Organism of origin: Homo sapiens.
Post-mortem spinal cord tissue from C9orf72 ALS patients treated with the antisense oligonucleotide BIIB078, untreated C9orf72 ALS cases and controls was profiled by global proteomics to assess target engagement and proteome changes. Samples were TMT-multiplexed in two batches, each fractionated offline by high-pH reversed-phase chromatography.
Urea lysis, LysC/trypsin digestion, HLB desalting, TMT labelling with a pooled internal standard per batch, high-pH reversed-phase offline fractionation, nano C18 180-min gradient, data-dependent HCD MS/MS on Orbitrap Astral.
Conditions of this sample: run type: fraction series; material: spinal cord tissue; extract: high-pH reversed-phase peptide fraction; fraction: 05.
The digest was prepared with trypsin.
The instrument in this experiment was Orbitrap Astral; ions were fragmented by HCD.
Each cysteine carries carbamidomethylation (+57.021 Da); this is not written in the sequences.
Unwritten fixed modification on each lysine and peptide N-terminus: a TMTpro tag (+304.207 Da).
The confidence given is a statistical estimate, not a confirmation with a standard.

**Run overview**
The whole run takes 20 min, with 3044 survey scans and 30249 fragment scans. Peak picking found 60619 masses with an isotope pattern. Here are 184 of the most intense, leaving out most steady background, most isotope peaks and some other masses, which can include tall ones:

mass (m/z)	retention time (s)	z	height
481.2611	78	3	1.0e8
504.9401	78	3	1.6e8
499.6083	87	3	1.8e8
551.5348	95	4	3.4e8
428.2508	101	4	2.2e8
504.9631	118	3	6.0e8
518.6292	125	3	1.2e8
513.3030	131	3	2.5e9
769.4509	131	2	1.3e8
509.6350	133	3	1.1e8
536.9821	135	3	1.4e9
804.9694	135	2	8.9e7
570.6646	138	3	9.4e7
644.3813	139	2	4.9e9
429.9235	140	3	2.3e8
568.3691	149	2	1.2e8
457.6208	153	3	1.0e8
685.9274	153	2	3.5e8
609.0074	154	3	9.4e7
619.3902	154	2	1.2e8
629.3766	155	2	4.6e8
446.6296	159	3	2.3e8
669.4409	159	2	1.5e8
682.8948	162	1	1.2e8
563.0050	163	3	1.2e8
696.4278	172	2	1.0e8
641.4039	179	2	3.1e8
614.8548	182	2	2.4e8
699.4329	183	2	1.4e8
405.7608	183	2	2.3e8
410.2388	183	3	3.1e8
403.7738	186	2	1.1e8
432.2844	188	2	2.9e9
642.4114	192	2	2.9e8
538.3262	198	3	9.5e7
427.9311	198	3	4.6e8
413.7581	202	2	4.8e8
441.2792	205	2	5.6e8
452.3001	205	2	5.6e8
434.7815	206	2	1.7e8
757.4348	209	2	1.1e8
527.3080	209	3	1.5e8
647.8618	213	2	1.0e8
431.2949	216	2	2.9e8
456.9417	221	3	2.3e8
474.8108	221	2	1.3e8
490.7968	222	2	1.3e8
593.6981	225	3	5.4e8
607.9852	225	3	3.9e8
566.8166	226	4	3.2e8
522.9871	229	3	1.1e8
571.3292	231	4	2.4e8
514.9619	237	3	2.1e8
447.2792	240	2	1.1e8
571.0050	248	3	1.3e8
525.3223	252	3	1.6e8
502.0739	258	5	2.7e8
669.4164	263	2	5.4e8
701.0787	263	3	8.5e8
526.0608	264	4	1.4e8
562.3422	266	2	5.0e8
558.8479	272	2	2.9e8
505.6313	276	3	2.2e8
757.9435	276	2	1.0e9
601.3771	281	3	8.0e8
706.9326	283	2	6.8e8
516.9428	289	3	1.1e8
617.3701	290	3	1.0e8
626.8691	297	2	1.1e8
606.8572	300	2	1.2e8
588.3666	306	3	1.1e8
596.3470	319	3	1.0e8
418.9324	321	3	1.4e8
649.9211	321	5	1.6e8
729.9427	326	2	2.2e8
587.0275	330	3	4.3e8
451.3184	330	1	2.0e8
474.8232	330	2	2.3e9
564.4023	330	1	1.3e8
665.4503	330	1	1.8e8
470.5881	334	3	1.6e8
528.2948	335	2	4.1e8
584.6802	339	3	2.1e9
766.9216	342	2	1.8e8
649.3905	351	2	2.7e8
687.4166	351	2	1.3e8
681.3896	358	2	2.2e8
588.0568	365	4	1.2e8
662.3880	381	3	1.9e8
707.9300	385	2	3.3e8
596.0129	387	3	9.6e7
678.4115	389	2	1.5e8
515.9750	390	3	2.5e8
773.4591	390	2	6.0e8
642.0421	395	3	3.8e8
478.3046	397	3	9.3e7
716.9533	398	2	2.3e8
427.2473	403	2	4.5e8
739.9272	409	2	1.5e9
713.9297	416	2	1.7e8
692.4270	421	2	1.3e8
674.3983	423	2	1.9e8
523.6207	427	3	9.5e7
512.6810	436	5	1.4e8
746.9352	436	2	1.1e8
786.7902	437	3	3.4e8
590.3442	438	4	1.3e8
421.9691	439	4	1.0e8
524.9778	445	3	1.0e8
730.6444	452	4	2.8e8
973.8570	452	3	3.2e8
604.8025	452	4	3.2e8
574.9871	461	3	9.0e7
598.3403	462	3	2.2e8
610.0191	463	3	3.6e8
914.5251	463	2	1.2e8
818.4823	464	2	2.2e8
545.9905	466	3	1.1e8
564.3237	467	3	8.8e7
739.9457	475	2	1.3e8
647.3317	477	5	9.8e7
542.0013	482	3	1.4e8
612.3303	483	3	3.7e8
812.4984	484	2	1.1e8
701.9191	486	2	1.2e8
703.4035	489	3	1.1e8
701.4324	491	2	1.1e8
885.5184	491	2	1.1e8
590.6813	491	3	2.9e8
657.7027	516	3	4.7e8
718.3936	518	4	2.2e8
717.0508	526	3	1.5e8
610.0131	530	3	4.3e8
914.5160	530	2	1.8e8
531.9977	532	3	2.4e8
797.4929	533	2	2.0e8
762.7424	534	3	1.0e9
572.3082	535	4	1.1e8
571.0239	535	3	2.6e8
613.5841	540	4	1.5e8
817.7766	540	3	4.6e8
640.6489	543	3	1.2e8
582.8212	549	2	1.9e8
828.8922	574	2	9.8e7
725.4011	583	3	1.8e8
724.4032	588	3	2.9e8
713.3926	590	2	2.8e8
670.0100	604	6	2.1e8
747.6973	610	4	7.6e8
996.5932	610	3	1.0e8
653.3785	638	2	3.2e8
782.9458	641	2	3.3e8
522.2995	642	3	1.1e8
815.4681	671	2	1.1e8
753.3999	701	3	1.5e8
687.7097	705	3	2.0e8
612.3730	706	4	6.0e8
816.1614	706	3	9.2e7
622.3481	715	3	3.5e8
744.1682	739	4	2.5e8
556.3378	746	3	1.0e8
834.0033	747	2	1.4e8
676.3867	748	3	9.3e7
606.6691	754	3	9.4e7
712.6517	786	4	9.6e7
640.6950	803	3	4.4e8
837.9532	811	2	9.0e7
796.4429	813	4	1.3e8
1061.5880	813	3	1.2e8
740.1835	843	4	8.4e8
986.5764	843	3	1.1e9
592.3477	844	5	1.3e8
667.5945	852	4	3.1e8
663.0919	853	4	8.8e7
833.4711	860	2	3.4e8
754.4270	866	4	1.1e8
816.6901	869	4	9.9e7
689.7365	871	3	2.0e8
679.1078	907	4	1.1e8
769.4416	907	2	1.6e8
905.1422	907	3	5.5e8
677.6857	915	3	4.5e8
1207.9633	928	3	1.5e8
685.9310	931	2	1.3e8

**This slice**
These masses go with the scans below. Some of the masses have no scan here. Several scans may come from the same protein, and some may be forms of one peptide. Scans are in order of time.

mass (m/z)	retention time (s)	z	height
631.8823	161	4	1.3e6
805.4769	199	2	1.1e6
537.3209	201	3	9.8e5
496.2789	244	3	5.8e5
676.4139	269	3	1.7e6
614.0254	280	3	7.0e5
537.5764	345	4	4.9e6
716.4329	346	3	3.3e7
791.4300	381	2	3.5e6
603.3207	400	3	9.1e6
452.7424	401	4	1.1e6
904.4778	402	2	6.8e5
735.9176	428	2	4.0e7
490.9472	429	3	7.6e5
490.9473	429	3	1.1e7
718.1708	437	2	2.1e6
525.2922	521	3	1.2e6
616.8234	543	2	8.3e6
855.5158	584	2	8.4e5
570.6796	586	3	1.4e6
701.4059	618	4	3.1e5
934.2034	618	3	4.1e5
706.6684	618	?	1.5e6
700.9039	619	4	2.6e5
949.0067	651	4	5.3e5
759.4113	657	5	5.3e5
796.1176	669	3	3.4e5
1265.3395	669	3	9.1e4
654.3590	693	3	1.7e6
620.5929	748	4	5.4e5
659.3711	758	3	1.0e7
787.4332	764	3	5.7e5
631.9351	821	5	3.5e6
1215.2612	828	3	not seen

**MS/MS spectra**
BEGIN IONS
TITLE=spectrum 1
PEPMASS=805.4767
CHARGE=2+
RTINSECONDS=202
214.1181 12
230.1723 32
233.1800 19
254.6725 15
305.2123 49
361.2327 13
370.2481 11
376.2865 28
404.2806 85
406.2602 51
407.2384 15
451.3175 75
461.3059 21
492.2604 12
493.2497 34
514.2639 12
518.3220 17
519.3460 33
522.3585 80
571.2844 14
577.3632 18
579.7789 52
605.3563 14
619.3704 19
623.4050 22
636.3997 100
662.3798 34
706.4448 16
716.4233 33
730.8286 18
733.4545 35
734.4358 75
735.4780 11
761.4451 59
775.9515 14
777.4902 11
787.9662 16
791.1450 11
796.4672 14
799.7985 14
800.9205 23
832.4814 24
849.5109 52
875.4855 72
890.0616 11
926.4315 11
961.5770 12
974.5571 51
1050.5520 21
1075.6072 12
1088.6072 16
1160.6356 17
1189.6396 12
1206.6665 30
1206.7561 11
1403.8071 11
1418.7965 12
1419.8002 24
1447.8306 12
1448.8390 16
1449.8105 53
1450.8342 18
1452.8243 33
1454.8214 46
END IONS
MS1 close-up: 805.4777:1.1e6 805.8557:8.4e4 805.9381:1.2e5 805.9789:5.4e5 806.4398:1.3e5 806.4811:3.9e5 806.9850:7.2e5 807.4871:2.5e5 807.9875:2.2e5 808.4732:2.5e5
Possible sequences:
1) VGGSGVNVNAK 0.99
From: Neuroblast differentiation-associated protein AHNAK (AHNAK, Q09666)
Assignments: y_1 451.32, y_2 522.36, y_3 636.40, y_4 735.48, y_5 849.51, y_10 1206.67, b_1 404.28, b_2 461.31, b_3 518.32, b_4 605.36, b_5 662.38, b_6 761.45, b_7 875.49, b_8 974.56, b_9 1088.61, y_3-NH3 619.37, y_5-NH3 832.48, y_8-NH3 1075.61, y_10-NH3 1189.64, a_1 376.29, a_4 577.36, a_6 733.45, parent-H2O++ 796.47, internal VN 214.12, tag ion 305.21

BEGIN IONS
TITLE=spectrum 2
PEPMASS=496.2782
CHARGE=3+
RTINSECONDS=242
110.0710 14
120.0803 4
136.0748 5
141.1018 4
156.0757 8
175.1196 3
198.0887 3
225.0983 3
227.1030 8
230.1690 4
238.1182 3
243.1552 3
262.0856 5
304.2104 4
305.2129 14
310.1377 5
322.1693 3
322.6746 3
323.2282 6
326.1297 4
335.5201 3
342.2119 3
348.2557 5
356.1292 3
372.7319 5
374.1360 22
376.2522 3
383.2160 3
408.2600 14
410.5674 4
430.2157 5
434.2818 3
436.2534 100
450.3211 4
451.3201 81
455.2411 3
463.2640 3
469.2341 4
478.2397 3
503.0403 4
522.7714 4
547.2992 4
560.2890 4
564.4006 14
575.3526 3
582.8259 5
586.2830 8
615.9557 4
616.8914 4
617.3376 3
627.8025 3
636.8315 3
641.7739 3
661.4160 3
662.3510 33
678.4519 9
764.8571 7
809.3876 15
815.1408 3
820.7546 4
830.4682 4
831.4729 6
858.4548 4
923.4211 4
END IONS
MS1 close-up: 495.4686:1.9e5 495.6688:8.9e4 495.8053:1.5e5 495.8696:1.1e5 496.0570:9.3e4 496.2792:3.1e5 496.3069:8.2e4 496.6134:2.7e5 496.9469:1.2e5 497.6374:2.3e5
Possible sequences:
1) MPEM[Oxidation]NIK 0.95
From: Neuroblast differentiation-associated protein AHNAK (AHNAK, Q09666)
Assignments: y_1 451.32, y_2 564.40, y_3 678.45, b_1 436.25, b_3 662.35, b_4 809.39, b_5 923.42, y_3-NH3 661.42, a_1 408.26, internal PE 227.10, internal M[Oxidation]N 262.09, internal PEM[Oxidation]-H2O 356.13, internal PEM[Oxidation] 374.14, tag ion 305.21

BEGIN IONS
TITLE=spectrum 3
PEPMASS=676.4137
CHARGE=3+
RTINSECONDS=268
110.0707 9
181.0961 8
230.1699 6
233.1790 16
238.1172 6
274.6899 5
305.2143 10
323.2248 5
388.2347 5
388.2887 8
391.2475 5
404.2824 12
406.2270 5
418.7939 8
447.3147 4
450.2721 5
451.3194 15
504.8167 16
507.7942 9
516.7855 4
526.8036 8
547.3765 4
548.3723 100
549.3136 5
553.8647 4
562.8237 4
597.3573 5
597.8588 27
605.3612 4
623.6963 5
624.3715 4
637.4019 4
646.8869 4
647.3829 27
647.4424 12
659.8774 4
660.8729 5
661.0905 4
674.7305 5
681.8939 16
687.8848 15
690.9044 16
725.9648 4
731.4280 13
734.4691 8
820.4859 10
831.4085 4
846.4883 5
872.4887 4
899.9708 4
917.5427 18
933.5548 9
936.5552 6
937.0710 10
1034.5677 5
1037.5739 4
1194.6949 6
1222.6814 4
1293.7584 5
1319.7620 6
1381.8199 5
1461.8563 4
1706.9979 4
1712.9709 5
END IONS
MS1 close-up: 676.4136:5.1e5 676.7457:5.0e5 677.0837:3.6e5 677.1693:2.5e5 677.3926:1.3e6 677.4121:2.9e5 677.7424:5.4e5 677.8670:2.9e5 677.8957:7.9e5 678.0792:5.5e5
Possible sequences:
1) VKGDADVSVPK 0.99
From: Neuroblast differentiation-associated protein AHNAK (AHNAK, Q09666)
Assignments: y_1 451.32, y_2 548.37, y_2++ 274.69, y_3 647.44, y_4 734.47, b_1 404.28, b_2++ 418.79, b_3++ 447.31, b_4++ 504.82, b_6 1194.69, b_6++ 597.86, b_7 1293.76, b_7++ 647.38, b_8++ 690.90, b_8-H2O++ 681.89, b_9-H2O 1461.86, b_9-H2O++ 731.43, internal KGD 605.36, tag ion 305.21

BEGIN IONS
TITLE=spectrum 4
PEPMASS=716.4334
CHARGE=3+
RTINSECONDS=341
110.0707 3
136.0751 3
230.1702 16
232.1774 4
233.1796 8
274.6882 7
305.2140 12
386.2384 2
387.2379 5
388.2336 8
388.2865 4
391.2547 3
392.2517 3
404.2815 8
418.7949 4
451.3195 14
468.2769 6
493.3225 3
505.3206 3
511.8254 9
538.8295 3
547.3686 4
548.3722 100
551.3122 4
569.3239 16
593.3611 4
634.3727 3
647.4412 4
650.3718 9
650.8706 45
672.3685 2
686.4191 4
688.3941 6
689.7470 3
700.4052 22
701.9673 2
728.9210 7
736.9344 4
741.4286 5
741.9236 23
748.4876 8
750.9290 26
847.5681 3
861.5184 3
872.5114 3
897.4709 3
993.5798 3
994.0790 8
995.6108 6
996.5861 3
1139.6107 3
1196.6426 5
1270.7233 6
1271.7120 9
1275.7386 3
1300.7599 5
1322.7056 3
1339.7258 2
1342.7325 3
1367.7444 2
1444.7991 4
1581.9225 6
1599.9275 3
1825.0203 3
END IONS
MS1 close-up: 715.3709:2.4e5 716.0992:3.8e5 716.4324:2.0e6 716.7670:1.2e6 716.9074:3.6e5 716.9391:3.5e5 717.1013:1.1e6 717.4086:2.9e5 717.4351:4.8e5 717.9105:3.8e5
Possible sequences:
1) VKGEYDVTVPK 0.99
From: Neuroblast differentiation-associated protein AHNAK (AHNAK, Q09666)
Assignments: y_1 451.32, y_2 548.37, y_2++ 274.69, y_3 647.44, y_4 748.49, y_5 847.57, y_10++ 872.51, b_1 404.28, b_2++ 418.79, b_4++ 511.83, b_5++ 593.36, b_6++ 650.87, b_7++ 700.41, b_8++ 750.93, b_9 1599.93, b_8-H2O++ 741.92, b_9-H2O 1581.92, immonium Y 136.08, tag ion 305.21

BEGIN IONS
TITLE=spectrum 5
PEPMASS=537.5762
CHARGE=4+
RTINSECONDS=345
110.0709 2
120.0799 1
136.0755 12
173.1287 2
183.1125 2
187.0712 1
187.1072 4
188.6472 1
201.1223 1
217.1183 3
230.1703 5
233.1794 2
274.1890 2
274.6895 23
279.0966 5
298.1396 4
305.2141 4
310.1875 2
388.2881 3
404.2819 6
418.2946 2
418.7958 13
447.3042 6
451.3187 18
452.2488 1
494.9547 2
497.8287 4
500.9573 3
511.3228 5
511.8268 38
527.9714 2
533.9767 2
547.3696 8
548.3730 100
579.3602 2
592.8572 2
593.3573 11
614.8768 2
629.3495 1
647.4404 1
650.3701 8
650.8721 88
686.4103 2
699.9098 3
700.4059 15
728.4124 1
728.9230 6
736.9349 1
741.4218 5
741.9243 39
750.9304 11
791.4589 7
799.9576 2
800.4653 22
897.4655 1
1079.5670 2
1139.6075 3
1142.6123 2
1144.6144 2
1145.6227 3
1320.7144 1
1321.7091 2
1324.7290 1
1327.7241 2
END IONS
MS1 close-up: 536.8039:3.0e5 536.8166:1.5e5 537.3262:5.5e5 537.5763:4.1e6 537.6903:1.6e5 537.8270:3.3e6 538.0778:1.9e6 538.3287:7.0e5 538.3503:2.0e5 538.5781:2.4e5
Same neutral mass as scan 4, in a different charge state and at about the same time. Recurring here: that scan's b_5++, b_6++, b_7++, b_8++, y_1, y_2, y_2++ and y_3.
Possible sequences:
1) VKGEYDVTVPK 0.99
From: Neuroblast differentiation-associated protein AHNAK (AHNAK, Q09666)
Assignments: y_1 451.32, y_2 548.37, y_2++ 274.69, y_3 647.44, b_1 404.28, b_2++ 418.80, b_3++ 447.30, b_4++ 511.83, b_5++ 593.36, b_6++ 650.87, b_7++ 700.41, b_8++ 750.93, b_9++ 800.47, b_8-H2O++ 741.92, b_9-H2O++ 791.46, internal VT-CO 173.13, internal VT-H2O 183.11, internal GE 187.07, internal VT 201.12, internal YD 279.10, immonium Y 136.08, tag ion 305.21

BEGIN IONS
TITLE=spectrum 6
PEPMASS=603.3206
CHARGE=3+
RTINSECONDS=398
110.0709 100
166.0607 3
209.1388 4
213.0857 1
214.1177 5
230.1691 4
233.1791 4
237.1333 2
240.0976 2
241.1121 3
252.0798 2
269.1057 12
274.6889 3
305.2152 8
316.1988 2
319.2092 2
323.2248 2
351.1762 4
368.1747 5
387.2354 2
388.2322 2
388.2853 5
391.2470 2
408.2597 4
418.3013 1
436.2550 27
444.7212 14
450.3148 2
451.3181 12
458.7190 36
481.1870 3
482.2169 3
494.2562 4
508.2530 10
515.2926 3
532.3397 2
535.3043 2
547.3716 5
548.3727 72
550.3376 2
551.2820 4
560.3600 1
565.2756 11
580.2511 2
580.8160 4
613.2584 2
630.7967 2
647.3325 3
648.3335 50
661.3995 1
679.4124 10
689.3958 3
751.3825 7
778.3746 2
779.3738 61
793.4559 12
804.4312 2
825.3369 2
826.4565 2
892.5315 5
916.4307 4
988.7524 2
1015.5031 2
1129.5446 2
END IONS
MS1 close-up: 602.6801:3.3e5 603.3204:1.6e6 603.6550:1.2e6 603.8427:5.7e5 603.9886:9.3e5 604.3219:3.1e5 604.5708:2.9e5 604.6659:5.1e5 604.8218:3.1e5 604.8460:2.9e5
Possible sequences:
1) MPDMHVNMPK 0.99
From: Neuroblast differentiation-associated protein AHNAK (AHNAK, Q09666)
Assignments: y_1 451.32, y_2 548.37, y_2++ 274.69, y_3 679.41, y_4 793.46, y_5 892.53, y_6++ 515.29, y_7++ 580.82, b_1 436.26, b_3 648.33, b_4 779.37, b_5 916.43, b_5++ 458.72, b_6 1015.50, b_6++ 508.25, b_7 1129.54, b_7++ 565.28, b_8++ 630.80, y_3-H2O 661.40, a_1 408.26, a_4 751.38, internal HV-CO 209.14, internal PD 213.09, internal VN 214.12, internal HV 237.13, internal MH-CO 241.11, internal MH 269.11, internal HVN 351.18, internal MHV 368.17, internal PDMH 481.19, internal MHVN 482.22, internal PDMHV 580.25, immonium H 110.07, tag ion 305.22

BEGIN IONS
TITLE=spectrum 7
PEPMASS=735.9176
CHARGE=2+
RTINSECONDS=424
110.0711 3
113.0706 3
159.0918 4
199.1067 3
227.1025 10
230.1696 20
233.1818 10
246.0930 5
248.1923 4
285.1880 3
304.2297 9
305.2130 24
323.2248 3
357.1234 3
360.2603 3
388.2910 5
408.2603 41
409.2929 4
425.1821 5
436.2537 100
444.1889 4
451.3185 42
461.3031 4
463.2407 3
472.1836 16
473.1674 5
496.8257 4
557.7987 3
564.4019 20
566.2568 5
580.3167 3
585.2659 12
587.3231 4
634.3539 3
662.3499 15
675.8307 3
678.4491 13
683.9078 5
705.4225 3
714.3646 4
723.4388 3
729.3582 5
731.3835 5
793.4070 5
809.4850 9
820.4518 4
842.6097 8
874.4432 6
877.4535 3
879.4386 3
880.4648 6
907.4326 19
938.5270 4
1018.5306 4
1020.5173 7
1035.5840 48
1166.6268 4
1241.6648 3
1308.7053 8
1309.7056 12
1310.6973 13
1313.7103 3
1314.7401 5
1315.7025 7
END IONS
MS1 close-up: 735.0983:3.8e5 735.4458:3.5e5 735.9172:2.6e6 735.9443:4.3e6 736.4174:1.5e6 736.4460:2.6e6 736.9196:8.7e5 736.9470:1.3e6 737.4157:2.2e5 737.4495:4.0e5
Compared with scan 2, the neutral mass is about 15.99 Da lighter. Shared peaks include that scan's b_1, b_3, y_1, y_2 and y_3. Moved by the same mass: that scan's b_5 to 907.43.
Possible sequences:
1) MPEMNIK 0.99
From: Neuroblast differentiation-associated protein AHNAK (AHNAK, Q09666)
Assignments: y_1 451.32, y_2 564.40, y_3 678.45, y_4 809.49, y_5 938.53, y_6 1035.58, b_1 436.25, b_3 662.35, b_5 907.43, b_6 1020.52, a_1 408.26, a_3 634.35, a_5 879.44, internal PE-CO 199.11, internal PE 227.10, internal PEMN 472.18, internal PEMNI 585.27, tag ion 305.21

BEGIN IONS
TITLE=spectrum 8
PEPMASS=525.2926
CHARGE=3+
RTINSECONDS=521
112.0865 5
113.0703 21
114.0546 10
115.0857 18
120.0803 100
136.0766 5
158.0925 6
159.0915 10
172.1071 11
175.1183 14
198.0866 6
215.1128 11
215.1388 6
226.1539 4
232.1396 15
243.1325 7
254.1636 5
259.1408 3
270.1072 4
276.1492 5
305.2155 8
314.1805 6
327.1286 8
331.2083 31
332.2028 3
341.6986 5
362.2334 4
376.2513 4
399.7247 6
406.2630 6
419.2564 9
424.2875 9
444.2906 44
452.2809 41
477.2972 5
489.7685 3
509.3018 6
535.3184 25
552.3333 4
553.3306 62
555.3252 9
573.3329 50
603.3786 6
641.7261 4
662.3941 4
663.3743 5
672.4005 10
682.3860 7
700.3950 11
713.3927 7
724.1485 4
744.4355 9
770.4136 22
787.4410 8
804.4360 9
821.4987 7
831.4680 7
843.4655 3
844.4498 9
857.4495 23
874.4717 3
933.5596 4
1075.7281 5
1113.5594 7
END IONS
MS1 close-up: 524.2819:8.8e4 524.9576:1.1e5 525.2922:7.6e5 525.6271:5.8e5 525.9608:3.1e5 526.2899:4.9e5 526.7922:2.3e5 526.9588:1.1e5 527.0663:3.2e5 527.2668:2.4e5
Possible sequences:
1) FTFSGRELVGR isolated at M+1 0.90
From: Neuroblast differentiation-associated protein AHNAK (AHNAK, Q09666)
Assignments: y_1 175.12, y_2 232.14, y_3 331.21, y_4 444.29, y_5 573.33, b_1 452.28, b_2 553.33, b_3 700.40, b_5 844.45, y_1-NH3 158.09, y_2-NH3 215.11, y_3-NH3 314.18, y_5-H2O 555.33, b_2-H2O 535.32, b_3-H2O 682.39, a_1 424.29, a_3 672.40, internal EL-CO 215.14, internal EL 243.13, immonium R-NH3 112.09, immonium F 120.08, tag ion 305.22

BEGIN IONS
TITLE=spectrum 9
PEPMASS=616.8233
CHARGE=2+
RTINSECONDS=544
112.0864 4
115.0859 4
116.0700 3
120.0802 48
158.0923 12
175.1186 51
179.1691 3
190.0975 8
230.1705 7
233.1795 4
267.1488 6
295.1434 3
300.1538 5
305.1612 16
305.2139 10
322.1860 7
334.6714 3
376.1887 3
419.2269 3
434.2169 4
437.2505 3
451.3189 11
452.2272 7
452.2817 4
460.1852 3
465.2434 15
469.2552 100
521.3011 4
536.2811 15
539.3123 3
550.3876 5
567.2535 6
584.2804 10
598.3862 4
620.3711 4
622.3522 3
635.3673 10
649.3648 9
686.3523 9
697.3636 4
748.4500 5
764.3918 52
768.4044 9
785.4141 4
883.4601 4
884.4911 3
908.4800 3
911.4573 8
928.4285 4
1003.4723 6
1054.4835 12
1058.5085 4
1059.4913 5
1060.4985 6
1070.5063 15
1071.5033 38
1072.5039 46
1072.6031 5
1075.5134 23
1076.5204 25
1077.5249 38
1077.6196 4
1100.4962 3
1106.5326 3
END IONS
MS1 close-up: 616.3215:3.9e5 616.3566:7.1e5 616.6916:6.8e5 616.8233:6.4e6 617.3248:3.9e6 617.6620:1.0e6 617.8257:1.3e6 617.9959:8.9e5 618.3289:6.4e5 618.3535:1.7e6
Possible sequences:
1) CALDFFR 0.99
From: NADH dehydrogenase [ubiquinone] 1 alpha subcomplex subunit 8 (NDUFA8, P51970)
Assignments: y_1 175.12, y_2 322.19, y_3 469.26, y_4 584.28, y_5 697.36, y_6 768.40, b_1 465.24, b_2 536.28, b_3 649.36, b_4 764.39, b_5 911.46, y_1-NH3 158.09, y_2-NH3 305.16, y_3-NH3 452.23, y_4-NH3 567.25, y_6-NH3++ 376.19, a_1 437.25, a_5 883.46, internal FF-CO 267.15, internal FF 295.14, internal ALD 300.15, immonium R-NH3 112.09, immonium F 120.08, tag ion 305.21

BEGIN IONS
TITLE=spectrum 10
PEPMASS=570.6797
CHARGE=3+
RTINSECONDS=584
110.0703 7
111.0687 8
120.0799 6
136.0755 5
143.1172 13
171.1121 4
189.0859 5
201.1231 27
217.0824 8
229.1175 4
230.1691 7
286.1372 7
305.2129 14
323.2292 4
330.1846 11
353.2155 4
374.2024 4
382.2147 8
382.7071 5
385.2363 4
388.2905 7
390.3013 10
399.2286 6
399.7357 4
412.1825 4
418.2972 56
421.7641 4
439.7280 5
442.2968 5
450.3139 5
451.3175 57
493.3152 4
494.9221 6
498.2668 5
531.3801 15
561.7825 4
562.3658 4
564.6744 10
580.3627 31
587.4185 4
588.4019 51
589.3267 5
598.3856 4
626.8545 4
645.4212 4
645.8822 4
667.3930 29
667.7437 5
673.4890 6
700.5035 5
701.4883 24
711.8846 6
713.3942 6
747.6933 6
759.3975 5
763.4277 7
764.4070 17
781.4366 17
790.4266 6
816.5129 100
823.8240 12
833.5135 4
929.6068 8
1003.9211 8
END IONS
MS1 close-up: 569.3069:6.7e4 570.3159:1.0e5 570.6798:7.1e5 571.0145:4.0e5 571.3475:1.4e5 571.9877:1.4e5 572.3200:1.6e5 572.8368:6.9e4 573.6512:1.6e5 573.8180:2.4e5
Possible sequences:
1) IIGIDINSEK 0.99
From: All-trans-retinol dehydrogenase [NAD(+)] ADH4 (ADH4, P08319)
Assignments: y_1 451.32, y_2 580.36, y_3 667.39, y_4 781.44, b_1 418.30, b_2 531.38, b_3 588.40, b_4 701.49, b_5 816.51, b_6 929.61, y_4-H2O 763.43, y_4-NH3 764.41, y_4-H2O++ 382.21, y_4-NH3++ 382.71, a_1 390.30, a_4 673.49, parent-H2O+++ 564.67, internal IG-CO 143.12, internal IG 171.11, internal SE-CO 189.09, internal ID-CO 201.12, internal SE 217.08, internal ID 229.12, internal GID 286.14, tag ion 305.21

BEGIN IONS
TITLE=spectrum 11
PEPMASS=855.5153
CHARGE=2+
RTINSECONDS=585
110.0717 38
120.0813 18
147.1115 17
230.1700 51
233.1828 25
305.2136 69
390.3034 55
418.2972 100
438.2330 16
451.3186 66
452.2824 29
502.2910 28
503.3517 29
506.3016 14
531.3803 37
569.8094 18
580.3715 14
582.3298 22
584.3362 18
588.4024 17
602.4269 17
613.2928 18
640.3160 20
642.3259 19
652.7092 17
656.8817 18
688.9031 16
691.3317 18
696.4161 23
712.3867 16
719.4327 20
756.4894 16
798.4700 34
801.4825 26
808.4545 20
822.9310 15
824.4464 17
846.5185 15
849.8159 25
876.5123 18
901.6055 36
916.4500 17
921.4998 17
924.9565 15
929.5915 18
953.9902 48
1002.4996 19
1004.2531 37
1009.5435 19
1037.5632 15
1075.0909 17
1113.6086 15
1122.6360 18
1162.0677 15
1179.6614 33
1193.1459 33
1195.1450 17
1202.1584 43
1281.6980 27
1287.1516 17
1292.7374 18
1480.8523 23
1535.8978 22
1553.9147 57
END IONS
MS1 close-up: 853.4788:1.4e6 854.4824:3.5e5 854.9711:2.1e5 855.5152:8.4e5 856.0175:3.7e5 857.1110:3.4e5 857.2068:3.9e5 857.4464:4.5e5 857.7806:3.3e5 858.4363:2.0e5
Same neutral mass as scan 10, at another charge and at about the same time. The peaks in common include that scan's b_1, b_2, b_3, b_6 and y_1.
Possible sequences:
1) IIGIDINSEK 0.99
From: All-trans-retinol dehydrogenase [NAD(+)] ADH4 (ADH4, P08319)
Assignments: y_1 451.32, y_6 1009.54, y_7 1122.64, y_8 1179.66, y_9 1292.74, b_1 418.30, b_2 531.38, b_3 588.40, b_6 929.59, y_5-H2O 876.51, a_1 390.30, a_6 901.61, parent-H2O++ 846.52, tag ion 305.21

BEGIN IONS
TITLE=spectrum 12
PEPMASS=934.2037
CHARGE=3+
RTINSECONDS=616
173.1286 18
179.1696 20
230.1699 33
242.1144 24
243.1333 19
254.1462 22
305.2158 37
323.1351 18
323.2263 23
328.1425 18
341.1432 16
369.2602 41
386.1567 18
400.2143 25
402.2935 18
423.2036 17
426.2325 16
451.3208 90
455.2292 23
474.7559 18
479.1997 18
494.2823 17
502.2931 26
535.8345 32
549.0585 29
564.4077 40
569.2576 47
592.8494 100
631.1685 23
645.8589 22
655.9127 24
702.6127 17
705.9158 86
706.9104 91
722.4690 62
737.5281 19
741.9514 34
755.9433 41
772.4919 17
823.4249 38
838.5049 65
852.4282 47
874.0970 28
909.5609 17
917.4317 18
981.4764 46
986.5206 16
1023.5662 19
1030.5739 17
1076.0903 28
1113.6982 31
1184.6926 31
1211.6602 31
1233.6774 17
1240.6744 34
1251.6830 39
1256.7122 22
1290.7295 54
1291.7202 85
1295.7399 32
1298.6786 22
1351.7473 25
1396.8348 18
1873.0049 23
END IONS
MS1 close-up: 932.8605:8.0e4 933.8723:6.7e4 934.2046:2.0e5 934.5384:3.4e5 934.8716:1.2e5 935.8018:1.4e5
Possible sequences:
1) KQGFDLNVPGGEIDASLK 0.90
From: Neuroblast differentiation-associated protein AHNAK (AHNAK, Q09666)
Assignments: y_1 451.32, y_2 564.41, y_4 722.47, y_10 1290.73, y_10++ 645.86, b_1 737.53, b_1++ 369.26, b_5 1184.69, b_5++ 592.85, b_8++ 755.94, internal PGGE 341.14, internal PGGEID 569.26, tag ion 305.22

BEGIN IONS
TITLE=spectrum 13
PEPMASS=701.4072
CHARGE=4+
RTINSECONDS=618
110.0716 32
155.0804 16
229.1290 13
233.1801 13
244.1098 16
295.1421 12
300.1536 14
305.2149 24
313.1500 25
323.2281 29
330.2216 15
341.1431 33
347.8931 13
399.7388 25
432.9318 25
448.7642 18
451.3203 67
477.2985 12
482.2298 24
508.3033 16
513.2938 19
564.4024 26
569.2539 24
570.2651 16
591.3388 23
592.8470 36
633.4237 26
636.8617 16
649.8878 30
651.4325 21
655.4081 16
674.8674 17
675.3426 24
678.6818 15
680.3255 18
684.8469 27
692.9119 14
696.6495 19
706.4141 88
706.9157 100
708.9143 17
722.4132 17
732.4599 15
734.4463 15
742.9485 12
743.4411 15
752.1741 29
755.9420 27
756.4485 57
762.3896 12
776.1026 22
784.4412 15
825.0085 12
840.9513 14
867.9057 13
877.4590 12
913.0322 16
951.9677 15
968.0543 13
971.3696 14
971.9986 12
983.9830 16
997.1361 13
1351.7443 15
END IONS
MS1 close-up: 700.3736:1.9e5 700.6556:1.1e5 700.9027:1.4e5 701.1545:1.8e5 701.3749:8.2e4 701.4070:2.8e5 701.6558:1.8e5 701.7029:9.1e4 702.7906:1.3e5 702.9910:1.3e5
Possible sequences:
1) KQGFDLNVPGGEIDASLK isolated at M+2 0.90
From: Neuroblast differentiation-associated protein AHNAK (AHNAK, Q09666)
Assignments: y_1 451.32, y_2 564.40, y_3 651.43, b_5++ 592.85, b_7++ 706.41, b_8++ 755.94, y_3-H2O 633.42, y_10-H2O++ 636.86, parent-NH3++++ 696.65, internal GEI 300.15, internal PGGE 341.14, internal PGGEID 569.25, tag ion 305.21, b_7++ M+1 706.92, b_8++ M+1 756.45

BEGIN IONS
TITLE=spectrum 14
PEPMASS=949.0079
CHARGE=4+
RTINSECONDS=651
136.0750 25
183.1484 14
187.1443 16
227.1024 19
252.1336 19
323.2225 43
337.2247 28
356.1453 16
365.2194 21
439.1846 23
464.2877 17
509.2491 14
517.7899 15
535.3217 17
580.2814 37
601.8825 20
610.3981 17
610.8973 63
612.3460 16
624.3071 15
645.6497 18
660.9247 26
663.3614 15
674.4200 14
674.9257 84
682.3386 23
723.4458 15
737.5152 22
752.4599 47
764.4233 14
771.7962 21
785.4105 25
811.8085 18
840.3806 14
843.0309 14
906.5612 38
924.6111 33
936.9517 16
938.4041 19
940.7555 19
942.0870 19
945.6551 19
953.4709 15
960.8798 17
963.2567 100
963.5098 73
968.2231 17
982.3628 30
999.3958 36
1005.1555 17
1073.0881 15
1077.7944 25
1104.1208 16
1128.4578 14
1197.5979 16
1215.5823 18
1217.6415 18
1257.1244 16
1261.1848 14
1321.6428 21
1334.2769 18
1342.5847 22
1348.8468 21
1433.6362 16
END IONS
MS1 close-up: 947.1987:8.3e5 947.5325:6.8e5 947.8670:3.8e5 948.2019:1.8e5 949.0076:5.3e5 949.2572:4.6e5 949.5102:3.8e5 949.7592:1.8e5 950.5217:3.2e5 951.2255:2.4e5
Possible sequences:
1) KPSLSVQPGPIVAPEETLTLQCGSDAGYNR 0.90
From: Leukocyte immunoglobulin-like receptor subfamily B member 1 (LILRB1, Q8NHL6)
Assignments: y_4 509.25, y_5 580.28, y_9 999.40, b_1 737.52, b_6++ 610.90, b_7 1348.85, b_7++ 674.93, b_8++ 723.45, b_12++ 906.56, b_13++ 942.09, y_9-NH3 982.36, b_6-H2O++ 601.88, internal PGP 252.13, internal PEE 356.15, internal PGPI 365.22, internal PGPIV 464.29, internal PGPIVA 535.32, immonium Y 136.08

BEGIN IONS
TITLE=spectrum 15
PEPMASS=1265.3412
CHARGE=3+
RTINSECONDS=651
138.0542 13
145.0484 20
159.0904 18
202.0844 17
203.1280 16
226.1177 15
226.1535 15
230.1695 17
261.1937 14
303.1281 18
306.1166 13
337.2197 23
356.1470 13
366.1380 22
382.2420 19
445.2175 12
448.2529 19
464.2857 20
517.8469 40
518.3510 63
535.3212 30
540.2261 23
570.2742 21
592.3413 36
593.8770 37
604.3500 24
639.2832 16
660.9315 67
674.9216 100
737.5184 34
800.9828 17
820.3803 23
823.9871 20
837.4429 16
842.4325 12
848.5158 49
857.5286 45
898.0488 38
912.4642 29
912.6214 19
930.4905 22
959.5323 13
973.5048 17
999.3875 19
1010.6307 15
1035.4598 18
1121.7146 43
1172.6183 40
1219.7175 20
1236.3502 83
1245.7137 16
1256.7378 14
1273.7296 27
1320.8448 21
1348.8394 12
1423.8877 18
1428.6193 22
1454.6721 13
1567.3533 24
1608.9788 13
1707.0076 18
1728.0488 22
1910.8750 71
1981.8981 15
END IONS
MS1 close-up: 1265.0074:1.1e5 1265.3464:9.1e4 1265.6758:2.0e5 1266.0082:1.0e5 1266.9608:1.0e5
Possible sequences:
1) KPSLSVQPGPIVAPEETLTLQCGSDAGYNR isolated at M+1 0.90
From: Leukocyte immunoglobulin-like receptor subfamily B member 1 (LILRB1, Q8NHL6)
Assignments: y_9 999.39, y_13 1454.67, y_17 1910.88, y_18 1981.90, b_1 737.52, b_4++ 517.85, b_5 1121.71, b_7 1348.84, b_7++ 674.92, b_11-NH3++ 848.52, b_12-NH3++ 898.05, a_7 1320.84, internal PEE 356.15, internal PGPIV 464.29, internal PGPIVA 535.32, internal PEETL 570.27, b_4++ M+1 518.35

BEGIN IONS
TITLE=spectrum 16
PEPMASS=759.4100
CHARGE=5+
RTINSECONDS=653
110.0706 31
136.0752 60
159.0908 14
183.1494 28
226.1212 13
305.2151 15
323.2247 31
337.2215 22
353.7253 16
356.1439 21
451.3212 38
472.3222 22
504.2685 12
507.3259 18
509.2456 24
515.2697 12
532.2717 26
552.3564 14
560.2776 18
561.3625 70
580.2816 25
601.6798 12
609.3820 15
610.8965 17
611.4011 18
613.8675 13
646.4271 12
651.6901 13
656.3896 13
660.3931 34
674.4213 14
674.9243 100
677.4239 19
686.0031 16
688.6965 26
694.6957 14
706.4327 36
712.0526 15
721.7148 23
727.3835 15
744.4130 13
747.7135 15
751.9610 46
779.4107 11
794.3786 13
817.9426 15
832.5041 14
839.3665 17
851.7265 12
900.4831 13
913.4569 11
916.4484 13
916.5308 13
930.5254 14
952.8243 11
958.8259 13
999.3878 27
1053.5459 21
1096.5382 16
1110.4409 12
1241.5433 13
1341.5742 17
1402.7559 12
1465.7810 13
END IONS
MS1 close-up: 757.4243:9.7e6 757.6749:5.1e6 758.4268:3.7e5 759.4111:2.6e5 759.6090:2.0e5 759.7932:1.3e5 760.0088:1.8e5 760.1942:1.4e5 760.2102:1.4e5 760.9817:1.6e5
The same neutral mass as scan 14, in a different charge state and at about the same time. The peaks in common include scan 14's b_6++, b_7++, y_4, y_5 and y_9.
Possible sequences:
1) KPSLSVQPGPIVAPEETLTLQCGSDAGYNR 0.90
From: Leukocyte immunoglobulin-like receptor subfamily B member 1 (LILRB1, Q8NHL6)
Assignments: y_4 509.25, y_5 580.28, y_8 839.37, y_9 999.39, y_12 1341.57, b_5++ 561.36, b_6++ 610.90, b_7++ 674.92, b_9++ 751.96, b_5-H2O++ 552.36, internal PEE 356.14, immonium Y 136.08, tag ion 305.22, b_6++ M+1 611.40

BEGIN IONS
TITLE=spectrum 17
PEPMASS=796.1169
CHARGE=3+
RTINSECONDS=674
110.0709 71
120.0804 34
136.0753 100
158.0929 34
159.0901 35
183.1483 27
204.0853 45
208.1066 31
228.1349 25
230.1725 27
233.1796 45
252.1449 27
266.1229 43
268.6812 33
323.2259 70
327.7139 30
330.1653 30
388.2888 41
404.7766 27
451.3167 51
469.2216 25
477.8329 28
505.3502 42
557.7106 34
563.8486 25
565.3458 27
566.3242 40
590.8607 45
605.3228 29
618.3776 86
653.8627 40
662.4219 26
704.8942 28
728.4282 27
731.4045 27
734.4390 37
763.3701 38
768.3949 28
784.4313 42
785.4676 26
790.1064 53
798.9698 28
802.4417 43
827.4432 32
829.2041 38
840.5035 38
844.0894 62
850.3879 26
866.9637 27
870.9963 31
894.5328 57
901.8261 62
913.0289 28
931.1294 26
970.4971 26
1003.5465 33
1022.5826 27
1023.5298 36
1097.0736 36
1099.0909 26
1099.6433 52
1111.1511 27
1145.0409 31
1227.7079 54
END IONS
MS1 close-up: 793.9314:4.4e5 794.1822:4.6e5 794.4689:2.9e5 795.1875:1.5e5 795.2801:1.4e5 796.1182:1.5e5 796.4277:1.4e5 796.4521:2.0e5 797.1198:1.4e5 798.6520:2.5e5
Possible sequences:
1) ALEIYQHQVVVANILESR 0.90
From: Phosphopantothenate--cysteine ligase (PPCS, Q9HAB8)
Assignments: y_6 731.40, y_7 802.44, y_10 1099.64, y_11 1227.71, b_3 618.38, b_5 894.53, b_6 1022.58, y_1-NH3 158.09, y_7-H2O 784.43, internal LES 330.17, immonium H 110.07, immonium Y 136.08

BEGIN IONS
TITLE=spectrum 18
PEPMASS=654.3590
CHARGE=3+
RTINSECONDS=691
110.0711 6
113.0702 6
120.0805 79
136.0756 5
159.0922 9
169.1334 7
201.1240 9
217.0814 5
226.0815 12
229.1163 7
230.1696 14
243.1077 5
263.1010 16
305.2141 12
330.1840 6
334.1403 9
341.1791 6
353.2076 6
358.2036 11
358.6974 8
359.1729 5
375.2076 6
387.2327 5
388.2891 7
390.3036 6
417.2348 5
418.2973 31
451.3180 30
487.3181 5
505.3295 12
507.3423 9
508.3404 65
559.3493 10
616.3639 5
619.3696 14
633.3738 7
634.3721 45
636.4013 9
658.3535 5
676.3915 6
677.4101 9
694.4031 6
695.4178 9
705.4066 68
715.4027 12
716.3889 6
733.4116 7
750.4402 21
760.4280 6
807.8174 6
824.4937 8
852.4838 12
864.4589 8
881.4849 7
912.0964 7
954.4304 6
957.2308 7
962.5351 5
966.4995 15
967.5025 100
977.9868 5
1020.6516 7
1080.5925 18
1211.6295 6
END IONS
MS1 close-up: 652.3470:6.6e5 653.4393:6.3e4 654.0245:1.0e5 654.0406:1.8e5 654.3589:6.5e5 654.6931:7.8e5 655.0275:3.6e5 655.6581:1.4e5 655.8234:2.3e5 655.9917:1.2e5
Possible sequences:
1) ISEAFDLMNQGK 0.99
From: All-trans-retinol dehydrogenase [NAD(+)] ADH4 (ADH4, P08319)
Assignments: y_1 451.32, y_2 508.34, y_3 636.40, y_4 750.44, y_5 881.48, b_1 418.30, b_2 505.33, b_3 634.37, b_4 705.41, b_5 852.48, b_6 967.50, b_7 1080.59, b_8 1211.63, y_3-NH3 619.37, y_4-NH3 733.41, y_5-NH3 864.46, b_2-H2O 487.32, b_3-H2O 616.36, a_1 390.30, a_4 677.41, internal DL-CO 201.12, internal SE 217.08, internal DL 229.12, internal NQ 243.11, internal FD 263.10, internal AFD 334.14, internal LMN 359.17, immonium F 120.08, tag ion 305.21

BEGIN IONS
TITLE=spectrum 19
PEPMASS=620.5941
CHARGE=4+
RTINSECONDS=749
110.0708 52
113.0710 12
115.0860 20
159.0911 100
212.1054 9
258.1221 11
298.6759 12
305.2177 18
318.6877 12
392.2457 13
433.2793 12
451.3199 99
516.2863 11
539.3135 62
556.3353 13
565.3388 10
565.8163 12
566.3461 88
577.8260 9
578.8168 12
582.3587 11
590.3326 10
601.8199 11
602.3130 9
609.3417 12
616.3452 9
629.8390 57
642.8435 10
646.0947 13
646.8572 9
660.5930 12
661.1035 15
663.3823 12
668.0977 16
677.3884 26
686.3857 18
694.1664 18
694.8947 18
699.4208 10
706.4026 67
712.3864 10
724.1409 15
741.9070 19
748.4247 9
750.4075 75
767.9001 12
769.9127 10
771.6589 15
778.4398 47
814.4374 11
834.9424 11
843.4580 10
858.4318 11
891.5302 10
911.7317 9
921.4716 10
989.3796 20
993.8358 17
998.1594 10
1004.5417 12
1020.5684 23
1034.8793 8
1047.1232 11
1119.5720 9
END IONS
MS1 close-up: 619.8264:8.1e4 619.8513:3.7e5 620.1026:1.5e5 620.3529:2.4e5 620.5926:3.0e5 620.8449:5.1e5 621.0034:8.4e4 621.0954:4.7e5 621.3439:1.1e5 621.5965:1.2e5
Possible sequences:
1) SFPAAIEHTIQ[Deamidated]WARDK 0.70
2) SFPAAIEHTIQWARDK isolated at M+1 0.20
From: Ubiquitin-like modifier-activating enzyme 6 (UBA6, A0AVT1)
Assignments for the first candidate: y_1 451.32, y_2 566.35, b_1 392.25, b_2 539.31, b_5 778.44, b_6 891.53, b_7 1020.57, b_9++ 629.84, b_10++ 686.39, b_12-H2O++ 834.94, internal WA 258.12, immonium H 110.07, immonium W 159.09

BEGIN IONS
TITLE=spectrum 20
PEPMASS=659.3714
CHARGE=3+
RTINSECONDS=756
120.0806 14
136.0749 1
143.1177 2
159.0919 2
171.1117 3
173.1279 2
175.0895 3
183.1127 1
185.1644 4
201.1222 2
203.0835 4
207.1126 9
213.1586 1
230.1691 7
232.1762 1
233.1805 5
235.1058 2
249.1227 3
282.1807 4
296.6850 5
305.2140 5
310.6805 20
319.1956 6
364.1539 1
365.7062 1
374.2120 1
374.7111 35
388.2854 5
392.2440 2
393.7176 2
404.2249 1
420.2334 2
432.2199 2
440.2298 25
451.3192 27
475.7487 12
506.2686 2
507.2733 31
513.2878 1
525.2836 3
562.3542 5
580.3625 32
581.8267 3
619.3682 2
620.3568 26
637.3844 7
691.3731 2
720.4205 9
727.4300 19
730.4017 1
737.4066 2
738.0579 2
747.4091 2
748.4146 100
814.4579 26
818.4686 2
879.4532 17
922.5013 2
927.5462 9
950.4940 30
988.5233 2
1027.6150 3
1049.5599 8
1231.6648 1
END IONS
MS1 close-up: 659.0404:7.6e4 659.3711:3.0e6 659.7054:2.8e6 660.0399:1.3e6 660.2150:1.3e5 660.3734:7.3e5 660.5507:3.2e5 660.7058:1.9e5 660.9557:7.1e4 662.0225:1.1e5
Possible sequences:
1) SDLQMAVLSFEK 0.99
From: Ubiquitin-like modifier-activating enzyme 6 (UBA6, A0AVT1)
Assignments: y_1 451.32, y_2 580.36, y_3 727.43, y_4 814.46, y_5 927.55, b_1 392.24, b_2 507.27, b_3 620.36, b_4 748.41, b_5 879.45, b_6 950.49, b_7 1049.56, y_2-H2O 562.35, b_4-H2O 730.40, b_9-H2O 1231.66, a_4 720.42, a_6 922.50, internal AV-CO 143.12, internal AV 171.11, internal LS-CO 173.13, internal MA-CO 175.09, internal LS-H2O 183.11, internal VL-CO 185.16, internal LS 201.12, internal MA 203.08, internal SF-CO 207.11, internal VL 213.16, internal SF 235.11, immonium F 120.08, tag ion 305.21

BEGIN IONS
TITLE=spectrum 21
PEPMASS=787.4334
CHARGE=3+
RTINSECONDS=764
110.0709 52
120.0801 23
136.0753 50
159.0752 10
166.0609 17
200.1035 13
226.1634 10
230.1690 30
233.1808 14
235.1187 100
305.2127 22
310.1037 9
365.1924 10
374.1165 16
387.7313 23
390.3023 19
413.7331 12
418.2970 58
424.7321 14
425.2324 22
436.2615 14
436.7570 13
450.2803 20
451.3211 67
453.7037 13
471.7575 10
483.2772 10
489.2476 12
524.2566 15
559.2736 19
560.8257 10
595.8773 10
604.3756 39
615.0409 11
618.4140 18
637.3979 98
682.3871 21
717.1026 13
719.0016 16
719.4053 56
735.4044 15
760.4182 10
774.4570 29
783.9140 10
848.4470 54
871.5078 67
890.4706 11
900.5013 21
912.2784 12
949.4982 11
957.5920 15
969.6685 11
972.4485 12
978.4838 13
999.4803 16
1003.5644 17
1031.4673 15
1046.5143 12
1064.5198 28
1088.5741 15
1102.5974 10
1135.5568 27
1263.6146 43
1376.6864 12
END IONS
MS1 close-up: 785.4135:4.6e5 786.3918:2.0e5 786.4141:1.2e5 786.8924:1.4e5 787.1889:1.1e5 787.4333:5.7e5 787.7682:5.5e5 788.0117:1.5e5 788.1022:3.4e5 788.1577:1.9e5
Possible sequences:
1) LWDEESAQLLPHWK 0.99
From: Protein phosphatase Slingshot homolog 3 (SSH3, Q8TE77)
Assignments: y_1 451.32, y_1++ 226.16, y_2 637.40, y_3 774.46, y_3++ 387.73, y_4 871.51, y_4++ 436.26, b_1 418.30, b_2 604.38, b_3 719.41, b_4 848.45, b_6 1064.52, b_7 1135.56, b_8 1263.61, b_9 1376.69, b_6-H2O 1046.51, a_1 390.30, internal SA 159.08, internal AQ 200.10, internal PH 235.12, internal DEE 374.12, immonium H 110.07, tag ion 305.21

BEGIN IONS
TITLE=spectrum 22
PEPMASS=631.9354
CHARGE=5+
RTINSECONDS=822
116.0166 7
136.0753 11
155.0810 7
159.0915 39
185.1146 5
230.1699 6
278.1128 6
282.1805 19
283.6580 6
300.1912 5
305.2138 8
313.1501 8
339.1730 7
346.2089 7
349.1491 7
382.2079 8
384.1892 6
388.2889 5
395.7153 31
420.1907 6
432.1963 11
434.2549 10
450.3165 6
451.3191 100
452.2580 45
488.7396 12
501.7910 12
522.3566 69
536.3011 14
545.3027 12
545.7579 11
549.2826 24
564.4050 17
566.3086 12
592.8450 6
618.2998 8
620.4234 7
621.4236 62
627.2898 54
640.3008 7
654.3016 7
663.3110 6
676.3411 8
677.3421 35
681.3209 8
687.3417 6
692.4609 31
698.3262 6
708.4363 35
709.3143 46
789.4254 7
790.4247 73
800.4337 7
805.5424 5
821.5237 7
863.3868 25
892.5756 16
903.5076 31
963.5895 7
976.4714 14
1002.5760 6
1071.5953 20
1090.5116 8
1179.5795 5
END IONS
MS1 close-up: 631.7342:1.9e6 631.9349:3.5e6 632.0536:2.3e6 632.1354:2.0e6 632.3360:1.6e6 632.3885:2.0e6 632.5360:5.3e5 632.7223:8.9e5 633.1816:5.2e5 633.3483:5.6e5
Possible sequences:
1) EDCPGLNYAALVSGAGPSQAALWAK isolated at M+1 0.90
From: Nicotinate-nucleotide pyrophosphorylase [carboxylating] (QPRT, Q15274)
Assignments: y_1 451.32, y_2 522.36, y_3 708.44, y_4 821.52, y_6 963.59, b_1 434.25, b_2 549.28, b_3 709.31, b_5 863.39, b_6 976.47, b_7 1090.51, y_3-NH3++ 346.21, a_3 681.32, internal LVS-H2O 282.18, internal LVS 300.19, internal PSQ 313.15, internal NYA 349.15, internal PGLN 382.21, internal PSQA 384.19, immonium Y 136.08, immonium W 159.09, tag ion 305.21

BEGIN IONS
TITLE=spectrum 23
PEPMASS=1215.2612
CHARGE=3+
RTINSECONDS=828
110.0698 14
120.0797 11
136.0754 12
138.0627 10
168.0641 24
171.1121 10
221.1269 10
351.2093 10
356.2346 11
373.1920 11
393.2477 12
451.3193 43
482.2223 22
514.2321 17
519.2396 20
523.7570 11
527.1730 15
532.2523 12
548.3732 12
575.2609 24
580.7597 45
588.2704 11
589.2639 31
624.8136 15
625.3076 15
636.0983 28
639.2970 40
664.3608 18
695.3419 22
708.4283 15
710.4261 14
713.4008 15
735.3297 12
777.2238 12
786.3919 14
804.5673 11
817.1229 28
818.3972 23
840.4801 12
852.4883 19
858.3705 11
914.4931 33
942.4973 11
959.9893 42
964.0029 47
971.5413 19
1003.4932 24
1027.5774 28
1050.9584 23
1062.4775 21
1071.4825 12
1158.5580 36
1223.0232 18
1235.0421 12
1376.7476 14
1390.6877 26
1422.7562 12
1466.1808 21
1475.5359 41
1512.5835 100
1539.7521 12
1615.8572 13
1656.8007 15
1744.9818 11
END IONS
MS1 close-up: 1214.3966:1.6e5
Possible sequences:
1) MIDCHTDVILCMSFNTDGSLLTTTCK isolated at M+2 0.75
2) another sequence or form 0.25
From: Coronin-2B (CORO2B, Q9UQ03), if the peptide is right
Assignments: y_1 451.32, y_5 914.49, y_6 1027.58, b_3 664.36, b_7++ 589.26, b_9++ 695.34, b_15++ 1071.48, b_15-H2O++ 1062.48, immonium H 110.07, immonium F 120.08

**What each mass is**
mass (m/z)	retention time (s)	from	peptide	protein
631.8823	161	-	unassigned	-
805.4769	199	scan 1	VGGSGVNVNAK	AHNAK
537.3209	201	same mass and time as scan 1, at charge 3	VGGSGVNVNAK	AHNAK
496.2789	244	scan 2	MPEM[Oxidation]NIK	AHNAK
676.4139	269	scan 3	VKGDADVSVPK	AHNAK
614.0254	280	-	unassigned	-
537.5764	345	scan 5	VKGEYDVTVPK	AHNAK
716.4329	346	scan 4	VKGEYDVTVPK	AHNAK
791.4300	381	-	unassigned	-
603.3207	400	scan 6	MPDMHVNMPK	AHNAK
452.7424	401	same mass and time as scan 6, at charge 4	MPDMHVNMPK	AHNAK
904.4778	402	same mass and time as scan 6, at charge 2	MPDMHVNMPK	AHNAK
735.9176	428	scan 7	MPEMNIK	AHNAK
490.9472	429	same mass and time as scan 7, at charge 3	MPEMNIK	AHNAK
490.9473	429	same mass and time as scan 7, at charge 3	MPEMNIK	AHNAK
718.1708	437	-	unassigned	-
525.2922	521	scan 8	FTFSGRELVGR isolated at M+1	AHNAK
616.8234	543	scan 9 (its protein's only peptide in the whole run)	CALDFFR	NDUFA8 (rests on one peptide)
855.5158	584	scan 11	IIGIDINSEK	ADH4
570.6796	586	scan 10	IIGIDINSEK	ADH4
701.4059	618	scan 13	KQGFDLNVPGGEIDASLK isolated at M+2	AHNAK
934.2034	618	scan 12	KQGFDLNVPGGEIDASLK	AHNAK
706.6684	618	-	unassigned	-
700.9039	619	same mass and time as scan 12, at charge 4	KQGFDLNVPGGEIDASLK	AHNAK
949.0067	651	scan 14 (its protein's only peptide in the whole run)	KPSLSVQPGPIVAPEETLTLQCGSDAGYNR	LILRB1 (rests on one peptide)
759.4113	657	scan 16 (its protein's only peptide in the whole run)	KPSLSVQPGPIVAPEETLTLQCGSDAGYNR	LILRB1 (rests on one peptide)
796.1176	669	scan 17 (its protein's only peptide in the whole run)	ALEIYQHQVVVANILESR	PPCS (rests on one peptide)
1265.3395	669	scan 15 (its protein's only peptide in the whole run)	KPSLSVQPGPIVAPEETLTLQCGSDAGYNR isolated at M+1	LILRB1 (rests on one peptide)
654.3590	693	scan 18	ISEAFDLMNQGK	ADH4
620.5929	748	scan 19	SFPAAIEHTIQ[Deamidated]WARDK (uncertain)	UBA6
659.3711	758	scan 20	SDLQMAVLSFEK	UBA6
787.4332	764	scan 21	LWDEESAQLLPHWK	SSH3
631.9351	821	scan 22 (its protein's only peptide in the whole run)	EDCPGLNYAALVSGAGPSQAALWAK isolated at M+1	QPRT (rests on one peptide)
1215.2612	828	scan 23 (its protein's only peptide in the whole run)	MIDCHTDVILCMSFNTDGSLLTTTCK isolated at M+2 (uncertain)	CORO2B, if the peptide is right (rests on one peptide)

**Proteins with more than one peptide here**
- Scans 1, 2, 3, 4, 5, 6, 7, 8, 12 and 13: 7 peptides of Neuroblast differentiation-associated protein AHNAK (AHNAK, Q09666). These scans cover residues 253-263, 711-721, 808-814, 1869-1879, 3283-3292, 5039-5056 and 5666-5676 of its 5890 residues.
- Scans 10, 11 and 18: 2 peptides of All-trans-retinol dehydrogenase [NAD(+)] ADH4 (ADH4, P08319). These scans cover residues 225-234 and 361-372 of its 380 residues.
- Scans 19 and 20: 2 peptides of Ubiquitin-like modifier-activating enzyme 6 (UBA6, A0AVT1). These scans cover residues 629-644 and 840-851 of its 1052 residues.